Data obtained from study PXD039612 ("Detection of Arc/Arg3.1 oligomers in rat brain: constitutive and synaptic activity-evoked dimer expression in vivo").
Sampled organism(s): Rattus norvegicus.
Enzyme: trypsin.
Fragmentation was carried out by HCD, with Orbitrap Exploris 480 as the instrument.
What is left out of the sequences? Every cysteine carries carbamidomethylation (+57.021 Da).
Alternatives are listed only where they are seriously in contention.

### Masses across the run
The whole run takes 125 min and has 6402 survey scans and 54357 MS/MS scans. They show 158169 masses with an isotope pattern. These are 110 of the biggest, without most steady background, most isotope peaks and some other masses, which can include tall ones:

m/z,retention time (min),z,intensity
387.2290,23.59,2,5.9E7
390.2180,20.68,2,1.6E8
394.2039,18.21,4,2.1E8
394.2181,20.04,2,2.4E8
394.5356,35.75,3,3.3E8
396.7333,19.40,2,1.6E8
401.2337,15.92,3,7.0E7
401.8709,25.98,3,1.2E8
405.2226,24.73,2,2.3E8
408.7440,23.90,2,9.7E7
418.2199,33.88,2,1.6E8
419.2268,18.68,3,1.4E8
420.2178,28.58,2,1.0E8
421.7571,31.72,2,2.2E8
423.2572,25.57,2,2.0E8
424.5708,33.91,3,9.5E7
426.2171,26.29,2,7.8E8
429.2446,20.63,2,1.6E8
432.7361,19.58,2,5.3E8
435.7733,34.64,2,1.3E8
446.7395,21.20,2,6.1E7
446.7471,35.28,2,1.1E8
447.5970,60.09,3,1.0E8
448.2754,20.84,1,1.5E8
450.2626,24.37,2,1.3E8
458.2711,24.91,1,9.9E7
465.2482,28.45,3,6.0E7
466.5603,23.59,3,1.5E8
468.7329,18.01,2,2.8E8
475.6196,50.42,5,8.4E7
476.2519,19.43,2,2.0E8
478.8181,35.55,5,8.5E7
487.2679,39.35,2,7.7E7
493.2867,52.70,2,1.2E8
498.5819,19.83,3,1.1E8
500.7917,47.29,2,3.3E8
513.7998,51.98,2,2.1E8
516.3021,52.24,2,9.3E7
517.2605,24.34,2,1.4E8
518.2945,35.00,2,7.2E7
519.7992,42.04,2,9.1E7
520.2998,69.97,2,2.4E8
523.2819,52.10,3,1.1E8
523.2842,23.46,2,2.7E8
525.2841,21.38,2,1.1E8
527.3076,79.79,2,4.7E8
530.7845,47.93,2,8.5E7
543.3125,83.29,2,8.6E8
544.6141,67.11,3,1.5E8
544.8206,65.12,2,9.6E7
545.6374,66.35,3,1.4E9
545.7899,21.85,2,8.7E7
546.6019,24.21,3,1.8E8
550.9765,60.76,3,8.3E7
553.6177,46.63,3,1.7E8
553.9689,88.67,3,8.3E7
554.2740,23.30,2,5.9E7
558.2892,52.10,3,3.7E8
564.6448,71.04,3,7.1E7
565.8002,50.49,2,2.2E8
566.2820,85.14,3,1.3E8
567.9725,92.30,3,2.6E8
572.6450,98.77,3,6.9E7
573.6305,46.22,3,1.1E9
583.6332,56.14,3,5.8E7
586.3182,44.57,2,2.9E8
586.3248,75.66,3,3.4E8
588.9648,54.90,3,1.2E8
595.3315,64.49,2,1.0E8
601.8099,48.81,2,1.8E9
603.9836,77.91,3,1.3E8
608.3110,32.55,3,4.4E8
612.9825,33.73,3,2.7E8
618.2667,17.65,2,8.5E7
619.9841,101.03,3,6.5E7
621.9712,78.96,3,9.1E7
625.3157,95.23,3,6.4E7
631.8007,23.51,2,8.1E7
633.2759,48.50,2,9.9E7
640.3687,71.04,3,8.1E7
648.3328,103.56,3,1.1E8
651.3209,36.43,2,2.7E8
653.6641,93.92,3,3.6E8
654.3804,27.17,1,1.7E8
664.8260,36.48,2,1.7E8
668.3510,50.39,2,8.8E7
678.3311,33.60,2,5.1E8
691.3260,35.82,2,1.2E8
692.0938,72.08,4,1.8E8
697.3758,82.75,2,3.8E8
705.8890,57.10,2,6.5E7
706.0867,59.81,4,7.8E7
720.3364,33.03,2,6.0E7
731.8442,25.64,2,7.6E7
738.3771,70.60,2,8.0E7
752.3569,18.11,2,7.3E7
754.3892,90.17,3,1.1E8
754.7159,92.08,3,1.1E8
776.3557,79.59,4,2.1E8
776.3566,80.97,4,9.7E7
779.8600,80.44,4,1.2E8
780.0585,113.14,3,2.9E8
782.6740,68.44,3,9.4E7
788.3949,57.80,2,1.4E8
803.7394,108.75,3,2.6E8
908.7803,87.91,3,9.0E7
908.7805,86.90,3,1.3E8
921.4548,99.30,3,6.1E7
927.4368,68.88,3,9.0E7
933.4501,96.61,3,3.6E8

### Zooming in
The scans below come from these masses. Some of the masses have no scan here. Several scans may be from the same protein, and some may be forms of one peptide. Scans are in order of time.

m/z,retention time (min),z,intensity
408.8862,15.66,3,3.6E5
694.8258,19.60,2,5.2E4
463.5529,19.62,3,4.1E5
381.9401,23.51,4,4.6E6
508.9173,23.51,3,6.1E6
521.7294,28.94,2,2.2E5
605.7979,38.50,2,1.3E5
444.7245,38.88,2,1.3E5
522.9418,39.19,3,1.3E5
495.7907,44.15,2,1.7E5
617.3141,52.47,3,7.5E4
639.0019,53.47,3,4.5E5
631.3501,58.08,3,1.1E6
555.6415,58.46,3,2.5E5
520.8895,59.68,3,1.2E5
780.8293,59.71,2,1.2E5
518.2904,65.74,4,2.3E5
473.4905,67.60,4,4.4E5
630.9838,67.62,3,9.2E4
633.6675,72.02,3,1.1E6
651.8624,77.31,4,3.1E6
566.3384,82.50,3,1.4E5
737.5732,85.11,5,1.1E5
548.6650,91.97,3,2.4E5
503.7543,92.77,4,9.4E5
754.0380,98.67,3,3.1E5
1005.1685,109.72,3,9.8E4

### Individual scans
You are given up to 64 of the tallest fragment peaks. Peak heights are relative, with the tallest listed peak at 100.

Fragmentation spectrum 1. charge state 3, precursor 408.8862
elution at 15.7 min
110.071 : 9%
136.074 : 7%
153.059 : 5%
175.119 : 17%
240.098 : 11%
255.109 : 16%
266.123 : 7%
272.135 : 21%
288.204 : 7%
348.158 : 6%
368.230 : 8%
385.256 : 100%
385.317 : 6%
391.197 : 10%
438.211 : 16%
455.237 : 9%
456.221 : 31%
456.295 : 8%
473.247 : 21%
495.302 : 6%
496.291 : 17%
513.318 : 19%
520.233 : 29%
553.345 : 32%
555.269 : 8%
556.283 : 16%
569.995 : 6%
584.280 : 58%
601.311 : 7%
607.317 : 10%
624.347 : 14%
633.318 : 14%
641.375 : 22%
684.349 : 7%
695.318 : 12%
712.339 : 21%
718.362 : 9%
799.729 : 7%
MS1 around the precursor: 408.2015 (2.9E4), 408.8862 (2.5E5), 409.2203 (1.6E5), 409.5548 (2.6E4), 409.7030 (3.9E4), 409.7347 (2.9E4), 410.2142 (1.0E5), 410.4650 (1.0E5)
Peaks accounted for: {"y1 +R": 175.119, "y2 +L": 288.204, "y3 +P": 385.256, "y4 +Q": 513.318, "y5 +Q": 641.375, "b2 +DR": 272.135, "b4 +PS": 456.221, "b5 +Q": 584.280, "b6 +Q": 712.339, "y3-NH3": 368.230, "y4-H2O": 495.302, "y4-NH3": 496.291, "y5-NH3": 624.347, "b2-NH3": 255.109, "b4-H2O": 438.211, "b6-NH3": 695.318, "b6-NH3++": 348.158, "a5": 556.283}
Possible sequences: {"DRPSQQQPLR": 0.99}

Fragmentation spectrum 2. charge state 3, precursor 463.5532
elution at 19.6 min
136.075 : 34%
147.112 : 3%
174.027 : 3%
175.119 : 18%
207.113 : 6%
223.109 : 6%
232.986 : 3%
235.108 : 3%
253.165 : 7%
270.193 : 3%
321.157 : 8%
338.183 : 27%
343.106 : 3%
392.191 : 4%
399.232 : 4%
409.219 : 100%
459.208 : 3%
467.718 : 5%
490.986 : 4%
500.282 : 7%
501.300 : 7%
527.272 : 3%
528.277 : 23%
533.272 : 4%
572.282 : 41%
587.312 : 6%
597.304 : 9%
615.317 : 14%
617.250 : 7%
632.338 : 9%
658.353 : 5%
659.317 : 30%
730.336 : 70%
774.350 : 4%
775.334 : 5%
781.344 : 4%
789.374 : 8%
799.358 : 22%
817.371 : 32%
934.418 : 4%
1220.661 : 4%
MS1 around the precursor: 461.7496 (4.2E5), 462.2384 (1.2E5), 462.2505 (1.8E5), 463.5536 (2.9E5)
Peaks accounted for: {"y1 +R": 175.119, "y2 +Y": 338.183, "y3 +A": 409.219, "y4 +Y": 572.282, "y5 +S": 659.317, "y6 +D": 774.350, "b2 +IR": 270.193, "b3 +E": 399.232, "b4 +E": 528.277, "b5 +S": 615.317, "b6 +D": 730.336, "b7 +S": 817.371, "y2-NH3": 321.157, "y3-NH3": 392.191, "b2-NH3": 253.165, "b5-H2O": 597.304, "b7-H2O": 799.358, "a4": 500.282, "a5": 587.312, "a7": 789.374, "internal YA-CO": 207.113, "internal YA": 235.108, "immonium Y": 136.075}
Possible sequences: {"IREESDSYAYR": 0.99}

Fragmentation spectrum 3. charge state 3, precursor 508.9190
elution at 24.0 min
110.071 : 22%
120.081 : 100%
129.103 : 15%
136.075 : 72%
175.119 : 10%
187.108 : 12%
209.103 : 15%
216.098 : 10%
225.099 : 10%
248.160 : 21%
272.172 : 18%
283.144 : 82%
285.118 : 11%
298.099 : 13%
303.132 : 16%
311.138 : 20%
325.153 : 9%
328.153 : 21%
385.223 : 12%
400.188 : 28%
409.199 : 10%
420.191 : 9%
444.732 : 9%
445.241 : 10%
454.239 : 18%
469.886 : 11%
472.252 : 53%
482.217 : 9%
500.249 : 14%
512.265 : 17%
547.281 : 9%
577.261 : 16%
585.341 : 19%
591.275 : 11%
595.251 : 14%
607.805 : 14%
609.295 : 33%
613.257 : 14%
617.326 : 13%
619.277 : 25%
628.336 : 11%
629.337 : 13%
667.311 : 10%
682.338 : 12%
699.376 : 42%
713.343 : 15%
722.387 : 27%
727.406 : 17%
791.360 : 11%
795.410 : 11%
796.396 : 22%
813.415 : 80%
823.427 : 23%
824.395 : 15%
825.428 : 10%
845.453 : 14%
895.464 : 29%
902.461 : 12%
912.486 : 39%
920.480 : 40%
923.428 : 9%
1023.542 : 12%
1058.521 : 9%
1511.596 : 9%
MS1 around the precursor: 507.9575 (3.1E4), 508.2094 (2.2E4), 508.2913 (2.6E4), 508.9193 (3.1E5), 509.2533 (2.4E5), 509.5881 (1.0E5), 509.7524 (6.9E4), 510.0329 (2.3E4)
Peaks accounted for: {"y2 +TK": 248.160, "y3 +H": 385.223, "y4 +S": 472.252, "y5 +I": 585.341, "y6 +N": 699.376, "y7 +N": 813.415, "y8 +V": 912.486, "y11++ +SSQ": 607.805, "b2 +FY": 311.138, "b5 +SSQ": 613.257, "y1-H2O": 129.103, "y4-H2O": 454.239, "y6-NH3": 682.338, "y7-H2O": 795.410, "y7-NH3": 796.396, "y8-NH3": 895.464, "y9-NH3": 1023.542, "y9-NH3++": 512.265, "b5-H2O": 595.251, "a2": 283.144, "internal SQ": 216.098, "internal SH": 225.099, "internal SSQ-H2O": 285.118, "internal SSQ": 303.132, "immonium H": 110.071, "immonium F": 120.081, "immonium Y": 136.075}
Possible sequences: {"FYSSQVNNISHTK": 0.99}

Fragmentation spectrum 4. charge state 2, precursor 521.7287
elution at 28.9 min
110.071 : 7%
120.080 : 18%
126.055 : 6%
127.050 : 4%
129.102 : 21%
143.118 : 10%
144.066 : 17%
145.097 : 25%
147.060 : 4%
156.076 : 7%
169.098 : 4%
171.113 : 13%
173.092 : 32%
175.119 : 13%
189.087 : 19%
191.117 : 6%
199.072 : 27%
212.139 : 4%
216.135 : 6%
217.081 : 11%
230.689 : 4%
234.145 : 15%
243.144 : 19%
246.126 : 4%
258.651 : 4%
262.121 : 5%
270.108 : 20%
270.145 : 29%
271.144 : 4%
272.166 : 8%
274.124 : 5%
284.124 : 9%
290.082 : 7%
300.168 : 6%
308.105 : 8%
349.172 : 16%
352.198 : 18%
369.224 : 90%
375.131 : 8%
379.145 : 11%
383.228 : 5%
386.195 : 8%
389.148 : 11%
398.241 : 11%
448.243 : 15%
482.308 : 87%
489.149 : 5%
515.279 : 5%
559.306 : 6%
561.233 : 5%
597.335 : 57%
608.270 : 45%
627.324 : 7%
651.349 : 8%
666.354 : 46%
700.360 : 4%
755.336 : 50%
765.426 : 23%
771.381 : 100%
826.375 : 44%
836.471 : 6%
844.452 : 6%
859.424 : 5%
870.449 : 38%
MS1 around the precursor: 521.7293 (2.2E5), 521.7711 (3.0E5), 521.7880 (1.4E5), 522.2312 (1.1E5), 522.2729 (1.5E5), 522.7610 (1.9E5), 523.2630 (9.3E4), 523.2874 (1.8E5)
Peaks accounted for: {"y2 +SK": 234.145, "y3 +D": 349.172, "y4 +V": 448.243, "y5 +C": 608.270, "y6 +F": 755.336, "y7 +A": 826.375, "b2 +DT": 217.081, "y1-H2O": 129.102, "y2-H2O": 216.135, "b2-H2O": 199.072, "b3-H2O": 270.108, "a2": 189.087, "internal CVD": 375.131, "internal AFC": 379.145, "immonium F": 120.080}
Possible sequences: {"DTAFCVDSK": 0.99}

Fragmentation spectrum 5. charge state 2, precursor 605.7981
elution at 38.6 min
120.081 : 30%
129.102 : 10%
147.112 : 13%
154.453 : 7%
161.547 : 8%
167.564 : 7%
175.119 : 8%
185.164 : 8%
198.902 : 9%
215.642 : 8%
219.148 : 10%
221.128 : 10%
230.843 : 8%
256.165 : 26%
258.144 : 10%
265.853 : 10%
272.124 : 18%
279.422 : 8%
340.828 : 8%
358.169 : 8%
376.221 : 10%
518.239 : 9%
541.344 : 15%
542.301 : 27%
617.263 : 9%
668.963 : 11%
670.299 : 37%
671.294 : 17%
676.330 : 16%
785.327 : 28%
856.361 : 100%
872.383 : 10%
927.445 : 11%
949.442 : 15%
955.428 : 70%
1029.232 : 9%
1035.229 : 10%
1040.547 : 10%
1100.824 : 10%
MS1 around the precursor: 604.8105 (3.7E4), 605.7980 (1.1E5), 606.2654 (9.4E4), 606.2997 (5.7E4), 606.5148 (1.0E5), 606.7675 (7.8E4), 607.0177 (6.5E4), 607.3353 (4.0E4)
Peaks accounted for: {"y1 +R": 175.119, "y5": 670.299, "y6 +D": 785.327, "y7 +A": 856.361, "y8 +V": 955.428, "b3 +AAI": 256.165, "immonium F": 120.081}
Possible sequences: {"AAIVADCSTFR": 0.99}

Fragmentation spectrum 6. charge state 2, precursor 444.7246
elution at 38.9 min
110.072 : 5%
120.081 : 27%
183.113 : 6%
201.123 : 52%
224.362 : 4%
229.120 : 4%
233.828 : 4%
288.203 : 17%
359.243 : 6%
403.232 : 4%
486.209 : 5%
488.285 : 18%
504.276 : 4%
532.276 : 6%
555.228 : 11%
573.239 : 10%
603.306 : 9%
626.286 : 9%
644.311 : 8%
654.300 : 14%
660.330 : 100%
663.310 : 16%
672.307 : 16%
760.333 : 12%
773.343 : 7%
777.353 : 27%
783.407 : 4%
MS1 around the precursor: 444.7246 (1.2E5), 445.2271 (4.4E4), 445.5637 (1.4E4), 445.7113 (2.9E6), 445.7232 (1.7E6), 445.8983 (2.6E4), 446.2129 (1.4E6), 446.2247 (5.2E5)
Peaks accounted for: {"y3 +LAR": 359.243, "y4 +E": 488.285, "y5 +D": 603.306, "y6 +G": 660.330, "b2 +DL": 229.120, "a2": 201.123}
Possible sequences: {"DLGDELAR": 0.98}

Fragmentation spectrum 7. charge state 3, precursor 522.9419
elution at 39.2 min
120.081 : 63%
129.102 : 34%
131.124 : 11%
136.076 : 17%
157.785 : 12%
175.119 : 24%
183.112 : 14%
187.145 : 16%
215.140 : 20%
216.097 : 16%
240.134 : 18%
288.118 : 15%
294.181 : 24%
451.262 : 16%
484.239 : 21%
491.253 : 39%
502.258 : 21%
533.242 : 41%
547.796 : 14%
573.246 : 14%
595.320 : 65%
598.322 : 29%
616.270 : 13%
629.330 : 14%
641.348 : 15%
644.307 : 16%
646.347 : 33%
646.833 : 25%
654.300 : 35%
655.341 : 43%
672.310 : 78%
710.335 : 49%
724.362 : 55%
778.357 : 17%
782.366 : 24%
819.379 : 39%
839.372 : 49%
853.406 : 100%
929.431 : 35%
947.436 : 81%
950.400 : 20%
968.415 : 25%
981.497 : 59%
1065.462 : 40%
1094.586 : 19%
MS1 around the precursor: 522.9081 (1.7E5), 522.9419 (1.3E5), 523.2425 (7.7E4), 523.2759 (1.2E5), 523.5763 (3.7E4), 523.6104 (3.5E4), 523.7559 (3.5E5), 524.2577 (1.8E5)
Peaks accounted for: {"y1 +R": 175.119, "y3 +LY": 451.262, "y5 +GS": 595.320, "y6 +E": 724.362, "y7 +E": 853.406, "y8 +K": 981.497, "y8++": 491.253, "y9 +L": 1094.586, "y9++": 547.796, "y10++ +T": 598.322, "y11++ +N": 655.341, "y11-NH3++": 646.833, "b3-H2O": 240.134, "immonium Y": 136.076}
Possible sequences: {"GSLNTLKEEGSLYR": 0.99}
Further peaks fit a co-eluting peptide: ADTLTPEECQQFK/3 at m/z 522.91, with b3 288.118, y2 294.181, y6 839.372, y7 968.415, y8 1065.462

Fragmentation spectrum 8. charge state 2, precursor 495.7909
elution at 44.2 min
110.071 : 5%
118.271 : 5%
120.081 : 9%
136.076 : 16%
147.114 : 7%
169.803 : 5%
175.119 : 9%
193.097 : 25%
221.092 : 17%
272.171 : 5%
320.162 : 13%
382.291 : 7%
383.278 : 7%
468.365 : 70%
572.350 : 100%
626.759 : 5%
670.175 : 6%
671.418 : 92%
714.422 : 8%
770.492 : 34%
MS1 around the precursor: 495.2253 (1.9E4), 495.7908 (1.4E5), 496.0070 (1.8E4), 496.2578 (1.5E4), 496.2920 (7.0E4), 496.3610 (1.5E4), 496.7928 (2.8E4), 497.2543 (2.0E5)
Peaks accounted for: {"y1 +R": 175.119, "y5": 572.350, "y6 +V": 671.418, "y7 +V": 770.492, "b2 +GY": 221.092, "b3 +V": 320.162, "a2": 193.097, "immonium Y": 136.076}
Possible sequences: {"GYVVGQVLR": 0.99}

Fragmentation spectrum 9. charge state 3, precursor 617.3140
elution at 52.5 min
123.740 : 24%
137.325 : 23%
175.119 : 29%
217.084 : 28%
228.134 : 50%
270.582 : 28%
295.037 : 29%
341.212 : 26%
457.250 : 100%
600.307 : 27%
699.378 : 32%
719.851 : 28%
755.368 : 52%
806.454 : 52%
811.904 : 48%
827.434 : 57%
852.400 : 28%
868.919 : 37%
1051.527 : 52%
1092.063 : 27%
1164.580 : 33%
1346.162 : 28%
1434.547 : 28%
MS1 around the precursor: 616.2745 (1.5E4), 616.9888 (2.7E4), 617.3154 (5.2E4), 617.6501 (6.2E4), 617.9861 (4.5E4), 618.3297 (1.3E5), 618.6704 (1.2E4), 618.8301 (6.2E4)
Peaks accounted for: {"y1 +R": 175.119, "y4 +PAN": 457.250, "y6 +IE": 699.378, "y7 +Q": 827.434, "y9 +SH": 1051.527, "y12++ +NCI": 719.851, "y13++ +A": 755.368, "y14++ +L": 811.904, "y15++ +N": 868.919, "b2 +IN": 228.134, "b3 +L": 341.212}
Possible sequences: {"INLANCISHQIEPANR": 0.99}

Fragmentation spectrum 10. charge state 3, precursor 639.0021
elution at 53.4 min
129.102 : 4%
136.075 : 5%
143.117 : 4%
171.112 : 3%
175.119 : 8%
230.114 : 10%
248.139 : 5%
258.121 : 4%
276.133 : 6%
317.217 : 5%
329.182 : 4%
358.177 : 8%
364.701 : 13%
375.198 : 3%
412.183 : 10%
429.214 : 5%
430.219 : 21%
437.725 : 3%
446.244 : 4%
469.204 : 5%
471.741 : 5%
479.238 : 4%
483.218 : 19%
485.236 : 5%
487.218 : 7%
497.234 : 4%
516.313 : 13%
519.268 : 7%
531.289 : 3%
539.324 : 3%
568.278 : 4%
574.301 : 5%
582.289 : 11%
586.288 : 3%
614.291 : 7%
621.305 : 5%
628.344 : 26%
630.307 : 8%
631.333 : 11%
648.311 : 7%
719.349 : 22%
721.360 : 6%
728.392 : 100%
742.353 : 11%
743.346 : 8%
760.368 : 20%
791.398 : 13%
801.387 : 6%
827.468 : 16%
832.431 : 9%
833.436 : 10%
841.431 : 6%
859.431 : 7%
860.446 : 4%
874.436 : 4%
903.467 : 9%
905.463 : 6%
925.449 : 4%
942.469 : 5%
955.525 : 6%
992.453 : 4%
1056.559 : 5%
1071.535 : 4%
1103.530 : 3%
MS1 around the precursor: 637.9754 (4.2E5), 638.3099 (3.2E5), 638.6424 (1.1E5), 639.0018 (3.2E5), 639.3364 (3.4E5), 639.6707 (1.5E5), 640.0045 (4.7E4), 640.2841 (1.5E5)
Peaks accounted for: {"y3 +AVK": 317.217, "y5 +AQ": 516.313, "y6 +D": 631.333, "y7 +P": 728.392, "y7++": 364.701, "y8 +V": 827.468, "y9 +Q": 955.525, "y10 +T": 1056.559, "b2 +QF": 276.133, "b3 +V": 375.198, "b4 +A": 446.244, "b5 +Q": 574.301, "b7 +GE": 760.368, "b8 +V": 859.431, "y1-H2O": 129.102, "b2-H2O": 258.121, "b3-NH3": 358.177, "b4-NH3": 429.214, "b6-NH3": 614.291, "b7-H2O": 742.353, "b7-NH3": 743.346, "b8-H2O": 841.431, "b9-H2O": 942.469, "a2": 248.139, "internal VA-CO": 143.117, "internal VA": 171.112, "internal TQ": 230.114, "internal VTQ": 329.182, "internal PDAQ": 412.183, "internal PDAQA": 483.218, "internal PDAQAV": 582.289}
Possible sequences: {"QFVAQGEVTQVPDAQAVK": 0.99}

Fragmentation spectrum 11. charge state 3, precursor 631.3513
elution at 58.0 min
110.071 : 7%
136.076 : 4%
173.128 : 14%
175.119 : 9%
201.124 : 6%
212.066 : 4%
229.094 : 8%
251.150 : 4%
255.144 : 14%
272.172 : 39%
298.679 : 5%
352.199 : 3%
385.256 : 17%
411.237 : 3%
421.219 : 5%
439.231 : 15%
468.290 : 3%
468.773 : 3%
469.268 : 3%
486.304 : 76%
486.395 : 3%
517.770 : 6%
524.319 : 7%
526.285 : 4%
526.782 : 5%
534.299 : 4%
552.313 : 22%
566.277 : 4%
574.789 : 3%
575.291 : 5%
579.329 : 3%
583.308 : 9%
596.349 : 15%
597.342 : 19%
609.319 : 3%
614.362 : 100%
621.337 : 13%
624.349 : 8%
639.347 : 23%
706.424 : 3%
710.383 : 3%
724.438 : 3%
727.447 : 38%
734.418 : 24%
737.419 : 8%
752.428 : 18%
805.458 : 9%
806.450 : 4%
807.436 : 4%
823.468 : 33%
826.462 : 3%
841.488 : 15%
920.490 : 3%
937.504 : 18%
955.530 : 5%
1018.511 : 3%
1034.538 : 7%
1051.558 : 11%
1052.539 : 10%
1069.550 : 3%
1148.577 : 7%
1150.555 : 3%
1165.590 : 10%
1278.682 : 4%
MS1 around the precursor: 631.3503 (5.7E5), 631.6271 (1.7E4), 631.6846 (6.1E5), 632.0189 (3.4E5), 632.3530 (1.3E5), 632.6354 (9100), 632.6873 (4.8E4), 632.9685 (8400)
Peaks accounted for: {"y1 +R": 175.119, "y2 +P": 272.172, "y3 +L": 385.256, "y4 +T": 486.304, "y5 +Q": 614.362, "y6 +L": 727.447, "y7 +N": 841.488, "y8 +N": 955.530, "b2 +SL": 201.124, "b4 +TH": 439.231, "b5 +L": 552.313, "b6 +S": 639.347, "b7 +L": 752.428, "b8 +A": 823.468, "b9 +N": 937.504, "b10 +N": 1051.558, "b10++": 526.285, "b11 +N": 1165.590, "b11++": 583.308, "b12 +L": 1278.682, "y2-NH3": 255.144, "y4-H2O": 468.290, "y5-H2O": 596.349, "y5-NH3": 597.342, "y5-H2O++": 298.679, "y9-NH3": 1052.539, "y9-NH3++": 526.782, "b4-H2O": 421.219, "b5-H2O": 534.299, "b6-H2O": 621.337, "b7-H2O": 734.418, "b8-H2O": 805.458, "b9-NH3": 920.490, "b10-NH3": 1034.538, "b10-NH3++": 517.770, "b11-NH3": 1148.577, "b11-NH3++": 574.789, "a2": 173.128, "a4": 411.237, "a5": 524.319, "a7": 724.438, "internal NN": 229.094, "internal HL": 251.150, "internal LTH": 352.199, "immonium H": 110.071}
Possible sequences: {"SLTHLSLANNNLQTLPR": 0.99}

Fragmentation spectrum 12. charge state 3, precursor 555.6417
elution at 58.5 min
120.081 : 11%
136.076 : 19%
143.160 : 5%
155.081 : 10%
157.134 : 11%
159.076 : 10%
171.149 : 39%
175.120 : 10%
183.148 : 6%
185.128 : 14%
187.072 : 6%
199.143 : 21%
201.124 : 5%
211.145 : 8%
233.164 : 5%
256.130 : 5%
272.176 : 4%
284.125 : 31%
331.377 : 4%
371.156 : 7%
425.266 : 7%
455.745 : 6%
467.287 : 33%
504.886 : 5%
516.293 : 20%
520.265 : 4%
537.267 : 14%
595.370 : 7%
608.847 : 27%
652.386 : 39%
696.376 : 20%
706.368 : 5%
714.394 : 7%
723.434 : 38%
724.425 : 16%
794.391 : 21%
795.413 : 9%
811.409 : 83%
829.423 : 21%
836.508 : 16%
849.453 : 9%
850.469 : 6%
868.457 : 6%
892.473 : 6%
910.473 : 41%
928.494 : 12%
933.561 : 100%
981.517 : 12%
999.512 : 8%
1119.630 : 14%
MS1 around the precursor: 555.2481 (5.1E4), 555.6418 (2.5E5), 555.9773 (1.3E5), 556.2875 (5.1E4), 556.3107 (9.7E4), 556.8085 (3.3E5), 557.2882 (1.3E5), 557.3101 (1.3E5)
Peaks accounted for: {"y1 +R": 175.120, "y3 +HL": 425.266, "y5 +AV": 595.370, "y6 +G": 652.386, "y7 +A": 723.434, "y8 +L": 836.508, "y9 +P": 933.561, "y9++": 467.287, "y11 +GE": 1119.630, "y12++ +P": 608.847, "b2 +VV": 199.143, "b8": 829.423, "b8-H2O": 811.409, "a2": 171.149, "internal PG": 155.081, "internal LA-CO": 157.134, "internal GE-CO": 159.076, "internal LA": 185.128, "internal GE": 187.072, "internal PL": 211.145, "internal PGE": 284.125, "internal SPGE": 371.156, "immonium Y": 136.076}
Possible sequences: {"VVYSPGEPLAGAVHLR": 0.99}

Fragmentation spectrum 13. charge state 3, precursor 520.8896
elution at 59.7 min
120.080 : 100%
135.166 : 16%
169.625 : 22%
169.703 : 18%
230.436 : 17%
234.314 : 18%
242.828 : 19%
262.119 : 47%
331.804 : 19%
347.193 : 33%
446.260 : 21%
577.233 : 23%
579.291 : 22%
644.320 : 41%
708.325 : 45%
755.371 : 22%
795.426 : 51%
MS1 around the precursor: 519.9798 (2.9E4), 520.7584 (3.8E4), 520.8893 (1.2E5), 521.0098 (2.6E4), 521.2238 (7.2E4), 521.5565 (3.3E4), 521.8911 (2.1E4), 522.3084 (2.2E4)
Peaks accounted for: {"y3 +AEK": 347.193, "y4 +V": 446.260, "y6 +DM[Oxidation]": 708.325, "b2 +FN": 262.119, "b5 +ADE": 577.233, "immonium F": 120.080}
Possible sequences: {"FNADEFEDM[Oxidation]VAEK": 0.90}

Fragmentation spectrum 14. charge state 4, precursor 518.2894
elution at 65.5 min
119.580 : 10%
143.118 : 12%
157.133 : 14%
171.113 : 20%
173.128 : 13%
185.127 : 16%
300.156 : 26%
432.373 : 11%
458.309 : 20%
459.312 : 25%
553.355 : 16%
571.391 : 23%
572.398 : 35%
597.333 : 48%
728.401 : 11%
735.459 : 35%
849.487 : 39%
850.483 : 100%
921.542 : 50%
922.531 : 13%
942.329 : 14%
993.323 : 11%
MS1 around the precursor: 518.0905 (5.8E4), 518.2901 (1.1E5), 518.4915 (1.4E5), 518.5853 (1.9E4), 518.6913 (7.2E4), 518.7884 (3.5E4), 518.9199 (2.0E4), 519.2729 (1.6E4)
Peaks accounted for: nothing assigned
Possible sequences: unassigned

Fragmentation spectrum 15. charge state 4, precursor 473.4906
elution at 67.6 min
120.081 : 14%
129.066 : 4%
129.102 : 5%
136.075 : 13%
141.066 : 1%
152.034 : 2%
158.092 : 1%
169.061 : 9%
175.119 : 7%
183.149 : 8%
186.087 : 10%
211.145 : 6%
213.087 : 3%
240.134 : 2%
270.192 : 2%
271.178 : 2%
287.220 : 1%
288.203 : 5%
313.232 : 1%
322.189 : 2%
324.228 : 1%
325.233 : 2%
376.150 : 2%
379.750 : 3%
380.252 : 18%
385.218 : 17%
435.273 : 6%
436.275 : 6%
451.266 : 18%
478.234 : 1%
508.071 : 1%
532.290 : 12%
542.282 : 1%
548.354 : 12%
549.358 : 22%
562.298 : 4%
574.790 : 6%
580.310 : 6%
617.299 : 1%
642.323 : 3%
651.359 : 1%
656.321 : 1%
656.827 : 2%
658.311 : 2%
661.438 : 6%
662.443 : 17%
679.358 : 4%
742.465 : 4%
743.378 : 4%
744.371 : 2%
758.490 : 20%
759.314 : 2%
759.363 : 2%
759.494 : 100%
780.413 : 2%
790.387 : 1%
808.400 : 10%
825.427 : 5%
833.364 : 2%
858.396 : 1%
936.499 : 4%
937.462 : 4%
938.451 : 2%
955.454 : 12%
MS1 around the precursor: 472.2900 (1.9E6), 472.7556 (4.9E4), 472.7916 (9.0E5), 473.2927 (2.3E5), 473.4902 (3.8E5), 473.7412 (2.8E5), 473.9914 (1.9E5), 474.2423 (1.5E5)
Peaks accounted for: {"y1 +R": 175.119, "y2 +L": 288.203, "y3 +Y": 451.266, "y4 +E": 580.310, "y5 +Y": 743.378, "y6 +D": 858.396, "y7 +P": 955.454, "y7++": 478.234, "y8++ +K": 542.282, "b2 +RL": 270.192, "b3 +D": 385.218, "b4 +F": 532.290, "b5 +F": 679.358, "b6 +E": 808.400, "b7 +K": 936.499, "b9++ +PD": 574.790, "b10++ +Y": 656.321, "y1-NH3": 158.092, "y2-NH3": 271.178, "y4-H2O": 562.298, "b6-H2O": 790.387, "a5": 651.359, "internal PDY": 376.150, "immonium F": 120.081, "immonium Y": 136.075, "b10++ M+1": 656.827}
Possible sequences: {"RLDFFEKPDYEYLR": 0.99}
Further peaks fit a co-eluting peptide: GQPLLLFR/2 at m/z 472.29, with b2 186.087, y2 322.189, y3 435.273, y4 548.354, y5 661.438, y6 758.490

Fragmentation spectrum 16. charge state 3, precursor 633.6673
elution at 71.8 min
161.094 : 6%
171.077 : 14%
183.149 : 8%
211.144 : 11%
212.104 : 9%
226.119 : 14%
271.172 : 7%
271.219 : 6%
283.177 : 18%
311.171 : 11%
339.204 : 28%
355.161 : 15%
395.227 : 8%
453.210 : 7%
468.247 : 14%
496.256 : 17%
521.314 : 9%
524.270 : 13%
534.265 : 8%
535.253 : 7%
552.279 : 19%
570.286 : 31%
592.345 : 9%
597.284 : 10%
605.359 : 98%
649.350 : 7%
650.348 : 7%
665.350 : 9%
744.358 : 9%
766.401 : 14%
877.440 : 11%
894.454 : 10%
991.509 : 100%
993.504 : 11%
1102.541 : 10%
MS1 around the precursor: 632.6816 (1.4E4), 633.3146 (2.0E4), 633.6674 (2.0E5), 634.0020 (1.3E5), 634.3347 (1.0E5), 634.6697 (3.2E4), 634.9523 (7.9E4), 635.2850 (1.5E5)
Peaks accounted for: {"y3 +FTK": 395.227, "y4 +E": 524.270, "y6 +EL": 766.401, "y7 +Q": 894.454, "y8 +P": 991.509, "y8++": 496.256, "y11++ +PLQ": 665.350, "b7": 570.286, "y9-NH3": 1102.541, "b2-H2O": 171.077, "b6-H2O": 453.210, "b7-H2O": 552.279, "a2": 161.094, "internal PL-CO": 183.149, "internal PL": 211.144, "internal PGG": 212.104, "internal QP": 226.119, "internal PGGV": 311.171, "internal PLQ": 339.204, "internal PQE": 355.161, "internal PQEL": 468.247, "internal PQELE": 597.284, "internal PQELEF": 744.358}
Possible sequences: {"TSAPGGVPLQPQELEFTK": 0.90}

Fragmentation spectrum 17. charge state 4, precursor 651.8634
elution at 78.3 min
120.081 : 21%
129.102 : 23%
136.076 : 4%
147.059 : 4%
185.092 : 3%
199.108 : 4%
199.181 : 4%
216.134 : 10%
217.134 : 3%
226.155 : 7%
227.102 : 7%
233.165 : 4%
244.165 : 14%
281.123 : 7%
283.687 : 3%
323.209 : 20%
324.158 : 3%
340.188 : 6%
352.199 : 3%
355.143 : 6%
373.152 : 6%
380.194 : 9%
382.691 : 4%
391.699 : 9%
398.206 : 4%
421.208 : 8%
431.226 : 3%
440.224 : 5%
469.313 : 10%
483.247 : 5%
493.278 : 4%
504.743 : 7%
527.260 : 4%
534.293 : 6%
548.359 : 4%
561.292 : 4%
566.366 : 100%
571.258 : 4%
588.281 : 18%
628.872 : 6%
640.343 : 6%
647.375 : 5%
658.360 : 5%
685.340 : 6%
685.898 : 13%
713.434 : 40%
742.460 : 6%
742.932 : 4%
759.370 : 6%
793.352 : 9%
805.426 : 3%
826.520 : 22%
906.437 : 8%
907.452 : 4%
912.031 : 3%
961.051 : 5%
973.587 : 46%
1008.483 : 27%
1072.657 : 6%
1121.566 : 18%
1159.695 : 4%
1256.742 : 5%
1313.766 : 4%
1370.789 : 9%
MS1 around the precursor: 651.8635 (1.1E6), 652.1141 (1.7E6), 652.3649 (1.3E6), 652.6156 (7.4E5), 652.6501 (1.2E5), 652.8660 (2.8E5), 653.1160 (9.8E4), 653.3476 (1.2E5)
Peaks accounted for: {"y2 +PK": 244.165, "y11": 1256.742, "y11++": 628.872, "y12 +N": 1370.789, "y12++": 685.898, "b6": 640.343, "b11": 1121.566, "b11++": 561.292, "y1-H2O": 129.102, "y2-H2O": 226.155, "b9-H2O": 907.452, "parent-H2O++++": 647.375, "immonium Y": 136.076}
Possible sequences: {"LKPDEGGEVPVLNVS[Dehydrated]YKPQKISPK": 0.20, "LKPDEGGEVPVLNVSYKPQKIS[Dehydrated]PK": 0.15}
The site of the modification is ambiguous.

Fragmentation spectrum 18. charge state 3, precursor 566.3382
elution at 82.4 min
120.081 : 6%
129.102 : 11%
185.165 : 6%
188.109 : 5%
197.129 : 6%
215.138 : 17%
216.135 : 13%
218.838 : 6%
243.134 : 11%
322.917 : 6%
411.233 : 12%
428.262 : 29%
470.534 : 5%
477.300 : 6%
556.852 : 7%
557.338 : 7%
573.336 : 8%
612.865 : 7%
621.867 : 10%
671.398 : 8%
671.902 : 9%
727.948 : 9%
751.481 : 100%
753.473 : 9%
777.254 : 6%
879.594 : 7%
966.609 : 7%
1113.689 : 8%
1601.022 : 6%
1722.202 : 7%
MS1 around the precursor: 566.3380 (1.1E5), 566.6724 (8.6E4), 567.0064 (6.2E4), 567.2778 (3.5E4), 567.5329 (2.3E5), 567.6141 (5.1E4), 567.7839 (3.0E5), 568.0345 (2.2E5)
Peaks accounted for: {"y4": 428.262, "y7 +PLL": 751.481, "y8 +K": 879.594, "y9 +S": 966.609, "y10 +F": 1113.689, "y10++": 557.338, "y11++ +E": 621.867, "y12++ +V": 671.398, "y13++ +I": 727.948, "b2 +EL": 243.134, "y4-NH3": 411.233, "y11-H2O++": 612.865, "a2": 215.138, "internal PV": 197.129, "internal SK": 216.135, "immonium F": 120.081, "y12++ M+1": 671.902}
Possible sequences: {"ELIVEFSKPLLPVGR": 0.99}

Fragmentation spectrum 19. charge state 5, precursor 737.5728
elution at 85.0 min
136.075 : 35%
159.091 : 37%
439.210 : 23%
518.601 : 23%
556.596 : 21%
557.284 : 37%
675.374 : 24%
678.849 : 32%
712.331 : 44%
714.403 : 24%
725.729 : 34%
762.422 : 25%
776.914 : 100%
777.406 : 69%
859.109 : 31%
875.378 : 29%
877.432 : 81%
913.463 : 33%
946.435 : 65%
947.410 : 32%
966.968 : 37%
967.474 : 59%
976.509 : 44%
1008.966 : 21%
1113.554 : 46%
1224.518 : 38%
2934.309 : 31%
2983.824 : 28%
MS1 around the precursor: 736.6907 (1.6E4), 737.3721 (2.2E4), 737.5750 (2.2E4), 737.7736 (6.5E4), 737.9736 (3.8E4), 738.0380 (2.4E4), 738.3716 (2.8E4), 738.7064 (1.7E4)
Peaks accounted for: {"y7": 675.374, "y8 +S": 762.422, "y9 +D": 877.432, "y10 +V": 976.509, "y11 +H": 1113.554, "y11++": 557.284, "y14++ +GSV": 678.849, "y16++ +PV": 776.914, "b6": 712.331, "b7 +Y": 875.378, "b8 +A": 946.435, "b10 +YD": 1224.518, "b16++": 966.968, "immonium Y": 136.075, "immonium W": 159.091, "b16++ M+1": 967.474}
Possible sequences: {"KGYTFDYAYDWVGRPIPTPVGSVHVDSGASAITR picked at isotope +1": 0.90}

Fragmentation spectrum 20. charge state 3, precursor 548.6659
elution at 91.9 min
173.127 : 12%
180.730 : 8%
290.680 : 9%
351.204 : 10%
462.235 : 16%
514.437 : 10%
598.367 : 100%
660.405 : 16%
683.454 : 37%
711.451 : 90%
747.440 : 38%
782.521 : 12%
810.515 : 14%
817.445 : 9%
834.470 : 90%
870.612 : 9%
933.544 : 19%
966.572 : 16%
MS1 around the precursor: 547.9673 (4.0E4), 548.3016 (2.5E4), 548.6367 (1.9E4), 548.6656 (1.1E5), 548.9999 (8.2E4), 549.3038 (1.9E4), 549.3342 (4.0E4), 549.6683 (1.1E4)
Peaks accounted for: {"y6": 660.405, "y7 +S": 747.440, "y8 +S": 834.470, "y9 +V": 933.544, "b5": 598.367, "b6 +I": 711.451, "b7 +V": 810.515, "y8-NH3": 817.445, "b5-H2O++": 290.680, "b9-H2O": 966.572, "a6": 683.454, "a7": 782.521}
Possible sequences: {"RLISQIVSSITASLR": 0.90}

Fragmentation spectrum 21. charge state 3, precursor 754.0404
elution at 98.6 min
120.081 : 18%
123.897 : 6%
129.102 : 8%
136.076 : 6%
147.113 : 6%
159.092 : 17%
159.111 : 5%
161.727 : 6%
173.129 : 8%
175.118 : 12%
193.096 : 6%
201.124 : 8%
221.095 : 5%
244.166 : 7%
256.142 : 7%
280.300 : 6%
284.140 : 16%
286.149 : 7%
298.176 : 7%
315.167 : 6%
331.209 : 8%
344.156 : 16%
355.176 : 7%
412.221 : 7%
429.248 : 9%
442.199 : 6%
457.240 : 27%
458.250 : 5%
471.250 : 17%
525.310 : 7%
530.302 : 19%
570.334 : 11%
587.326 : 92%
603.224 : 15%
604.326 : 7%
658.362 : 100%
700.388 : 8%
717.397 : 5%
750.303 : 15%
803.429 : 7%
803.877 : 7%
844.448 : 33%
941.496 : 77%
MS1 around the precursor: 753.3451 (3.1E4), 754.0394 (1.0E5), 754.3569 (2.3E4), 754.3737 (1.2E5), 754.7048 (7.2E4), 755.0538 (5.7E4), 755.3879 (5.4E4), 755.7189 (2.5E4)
Peaks accounted for: {"y1 +R": 175.118, "y5": 530.302, "y6 +G": 587.326, "y7 +A": 658.362, "y8 +W": 844.448, "y9 +P": 941.496, "y9++": 471.250, "b4": 344.156, "b5 +I": 457.240, "b7 +IF": 717.397, "y2-NH3": 286.149, "a5": 429.248, "internal PW-CO": 256.142, "internal PW": 284.140, "internal SNI": 315.167, "internal PWA": 355.176, "immonium F": 120.081, "immonium W": 159.092}
Possible sequences: {"AASNIIFSN[Deamidated]GDLDPWAGGGIQR": 0.80, "AASNIIFSNGDLDPWAGGGIQR picked at isotope +1": 0.10}
Either deamidation, or the instrument picked a heavier isotope.

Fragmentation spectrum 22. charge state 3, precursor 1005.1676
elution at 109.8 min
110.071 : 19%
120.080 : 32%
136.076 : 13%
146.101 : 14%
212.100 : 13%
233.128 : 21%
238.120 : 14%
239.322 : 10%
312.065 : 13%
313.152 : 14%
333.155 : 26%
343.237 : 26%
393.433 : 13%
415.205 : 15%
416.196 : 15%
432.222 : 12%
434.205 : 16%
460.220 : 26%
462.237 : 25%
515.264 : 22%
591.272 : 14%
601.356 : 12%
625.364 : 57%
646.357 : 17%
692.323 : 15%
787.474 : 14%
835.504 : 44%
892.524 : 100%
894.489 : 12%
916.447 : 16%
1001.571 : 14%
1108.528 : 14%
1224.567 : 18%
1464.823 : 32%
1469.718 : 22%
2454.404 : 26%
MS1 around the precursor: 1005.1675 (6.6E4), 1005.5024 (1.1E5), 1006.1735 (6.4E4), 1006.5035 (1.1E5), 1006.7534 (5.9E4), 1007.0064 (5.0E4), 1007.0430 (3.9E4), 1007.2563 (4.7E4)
Peaks accounted for: {"y3 +PVK": 343.237, "y6 +PAN": 625.364, "y8 +PL": 835.504, "y9 +G": 892.524, "y14": 1464.823, "b3 +NAF": 333.155, "b4 +T": 434.205, "b6 +VL": 646.357, "b4-H2O": 416.196, "b5-H2O": 515.264, "internal PTN": 313.152, "internal NFLG": 432.222, "internal PTNF": 460.220, "immonium F": 120.080, "immonium Y": 136.076}
Possible sequences: {"NAFTVLAM[Oxidation]M[Oxidation]DYPYPTNFLGPLPANPVK": 0.90}

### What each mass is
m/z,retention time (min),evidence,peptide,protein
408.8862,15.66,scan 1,DRPSQQQPLR,Csnk1g1
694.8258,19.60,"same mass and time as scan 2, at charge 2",IREESDSYAYR,Cd55
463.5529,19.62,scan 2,IREESDSYAYR,Cd55
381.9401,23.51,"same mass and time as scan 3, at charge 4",FYSSQVNNISHTK,Wasl
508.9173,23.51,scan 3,FYSSQVNNISHTK,Wasl
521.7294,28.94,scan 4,DTAFCVDSK,Lgi3
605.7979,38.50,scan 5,AAIVADCSTFR,Eif4g3
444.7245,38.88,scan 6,DLGDELAR,Msto1
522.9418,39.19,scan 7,GSLNTLKEEGSLYR,Msto1
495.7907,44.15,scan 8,GYVVGQVLR,Arrdc1
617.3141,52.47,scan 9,INLANCISHQIEPANR,Anln
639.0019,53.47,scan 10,QFVAQGEVTQVPDAQAVK,Lgi3
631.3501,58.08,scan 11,SLTHLSLANNNLQTLPR,Lgi3
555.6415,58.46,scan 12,VVYSPGEPLAGAVHLR,Arrdc1
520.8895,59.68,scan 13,FNADEFEDM[Oxidation]VAEK,Rpl10
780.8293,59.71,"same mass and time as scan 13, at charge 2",FNADEFEDM[Oxidation]VAEK,Rpl10
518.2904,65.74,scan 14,unknown,-
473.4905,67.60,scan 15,RLDFFEKPDYEYLR,Csnk1g1
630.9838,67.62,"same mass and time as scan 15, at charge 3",RLDFFEKPDYEYLR,Csnk1g1
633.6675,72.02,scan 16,TSAPGGVPLQPQELEFTK,Uqcrc2
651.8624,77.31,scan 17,LKPDEGGEVPVLNVS[Dehydrated]YKPQKISPK (only a guess),"Abce1, if the peptide is right"
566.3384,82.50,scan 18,ELIVEFSKPLLPVGR,Eif4g3
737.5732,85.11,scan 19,KGYTFDYAYDWVGRPIPTPVGSVHVDSGASAITR picked at isotope +1,Csnk1g1
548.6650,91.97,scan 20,RLISQIVSSITASLR,Tuba1b (or a close relative)
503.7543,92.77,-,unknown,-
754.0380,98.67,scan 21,AASNIIFSN[Deamidated]GDLDPWAGGGIQR (uncertain),Dpp7
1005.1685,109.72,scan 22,NAFTVLAM[Oxidation]M[Oxidation]DYPYPTNFLGPLPANPVK,Dpp7

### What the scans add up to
- Scans 1, 15 and 19: 3 peptides of Casein kinase I isoform gamma-1 (Csnk1g1, Q62761). These scans cover residues 295-308, 318-351 and 358-367 of its 390 residues.
- Scans 4, 10 and 11: 3 peptides of Leucine-rich repeat LGI family, member 3 (Lgi3, D3ZN61). These scans cover residues 48-56, 137-153 and 410-427 of its 548 residues.
- Scans 5 and 18: 2 peptides of Eukaryotic translation initiation factor 4 gamma, 3 (Eif4g3, A0A8I6A378). These scans cover residues 1521-1535 and 1657-1667 of its 1769 residues.
- Scans 6 and 7: 2 peptides of Protein misato homolog 1 (Msto1, A6J6B0). These scans cover residues 74-87 and 505-512 of its 553 residues.
- Scans 8 and 12: 2 peptides of Arrestin domain-containing protein 1 (Arrdc1, B0BNL6). These scans cover residues 16-31 and 176-184 of its 434 residues.
- Scans 21 and 22: 2 peptides of Dipeptidyl peptidase 2 (Dpp7, Q9EPB1). These scans cover residues 274-300 and 416-437 of its 500 residues.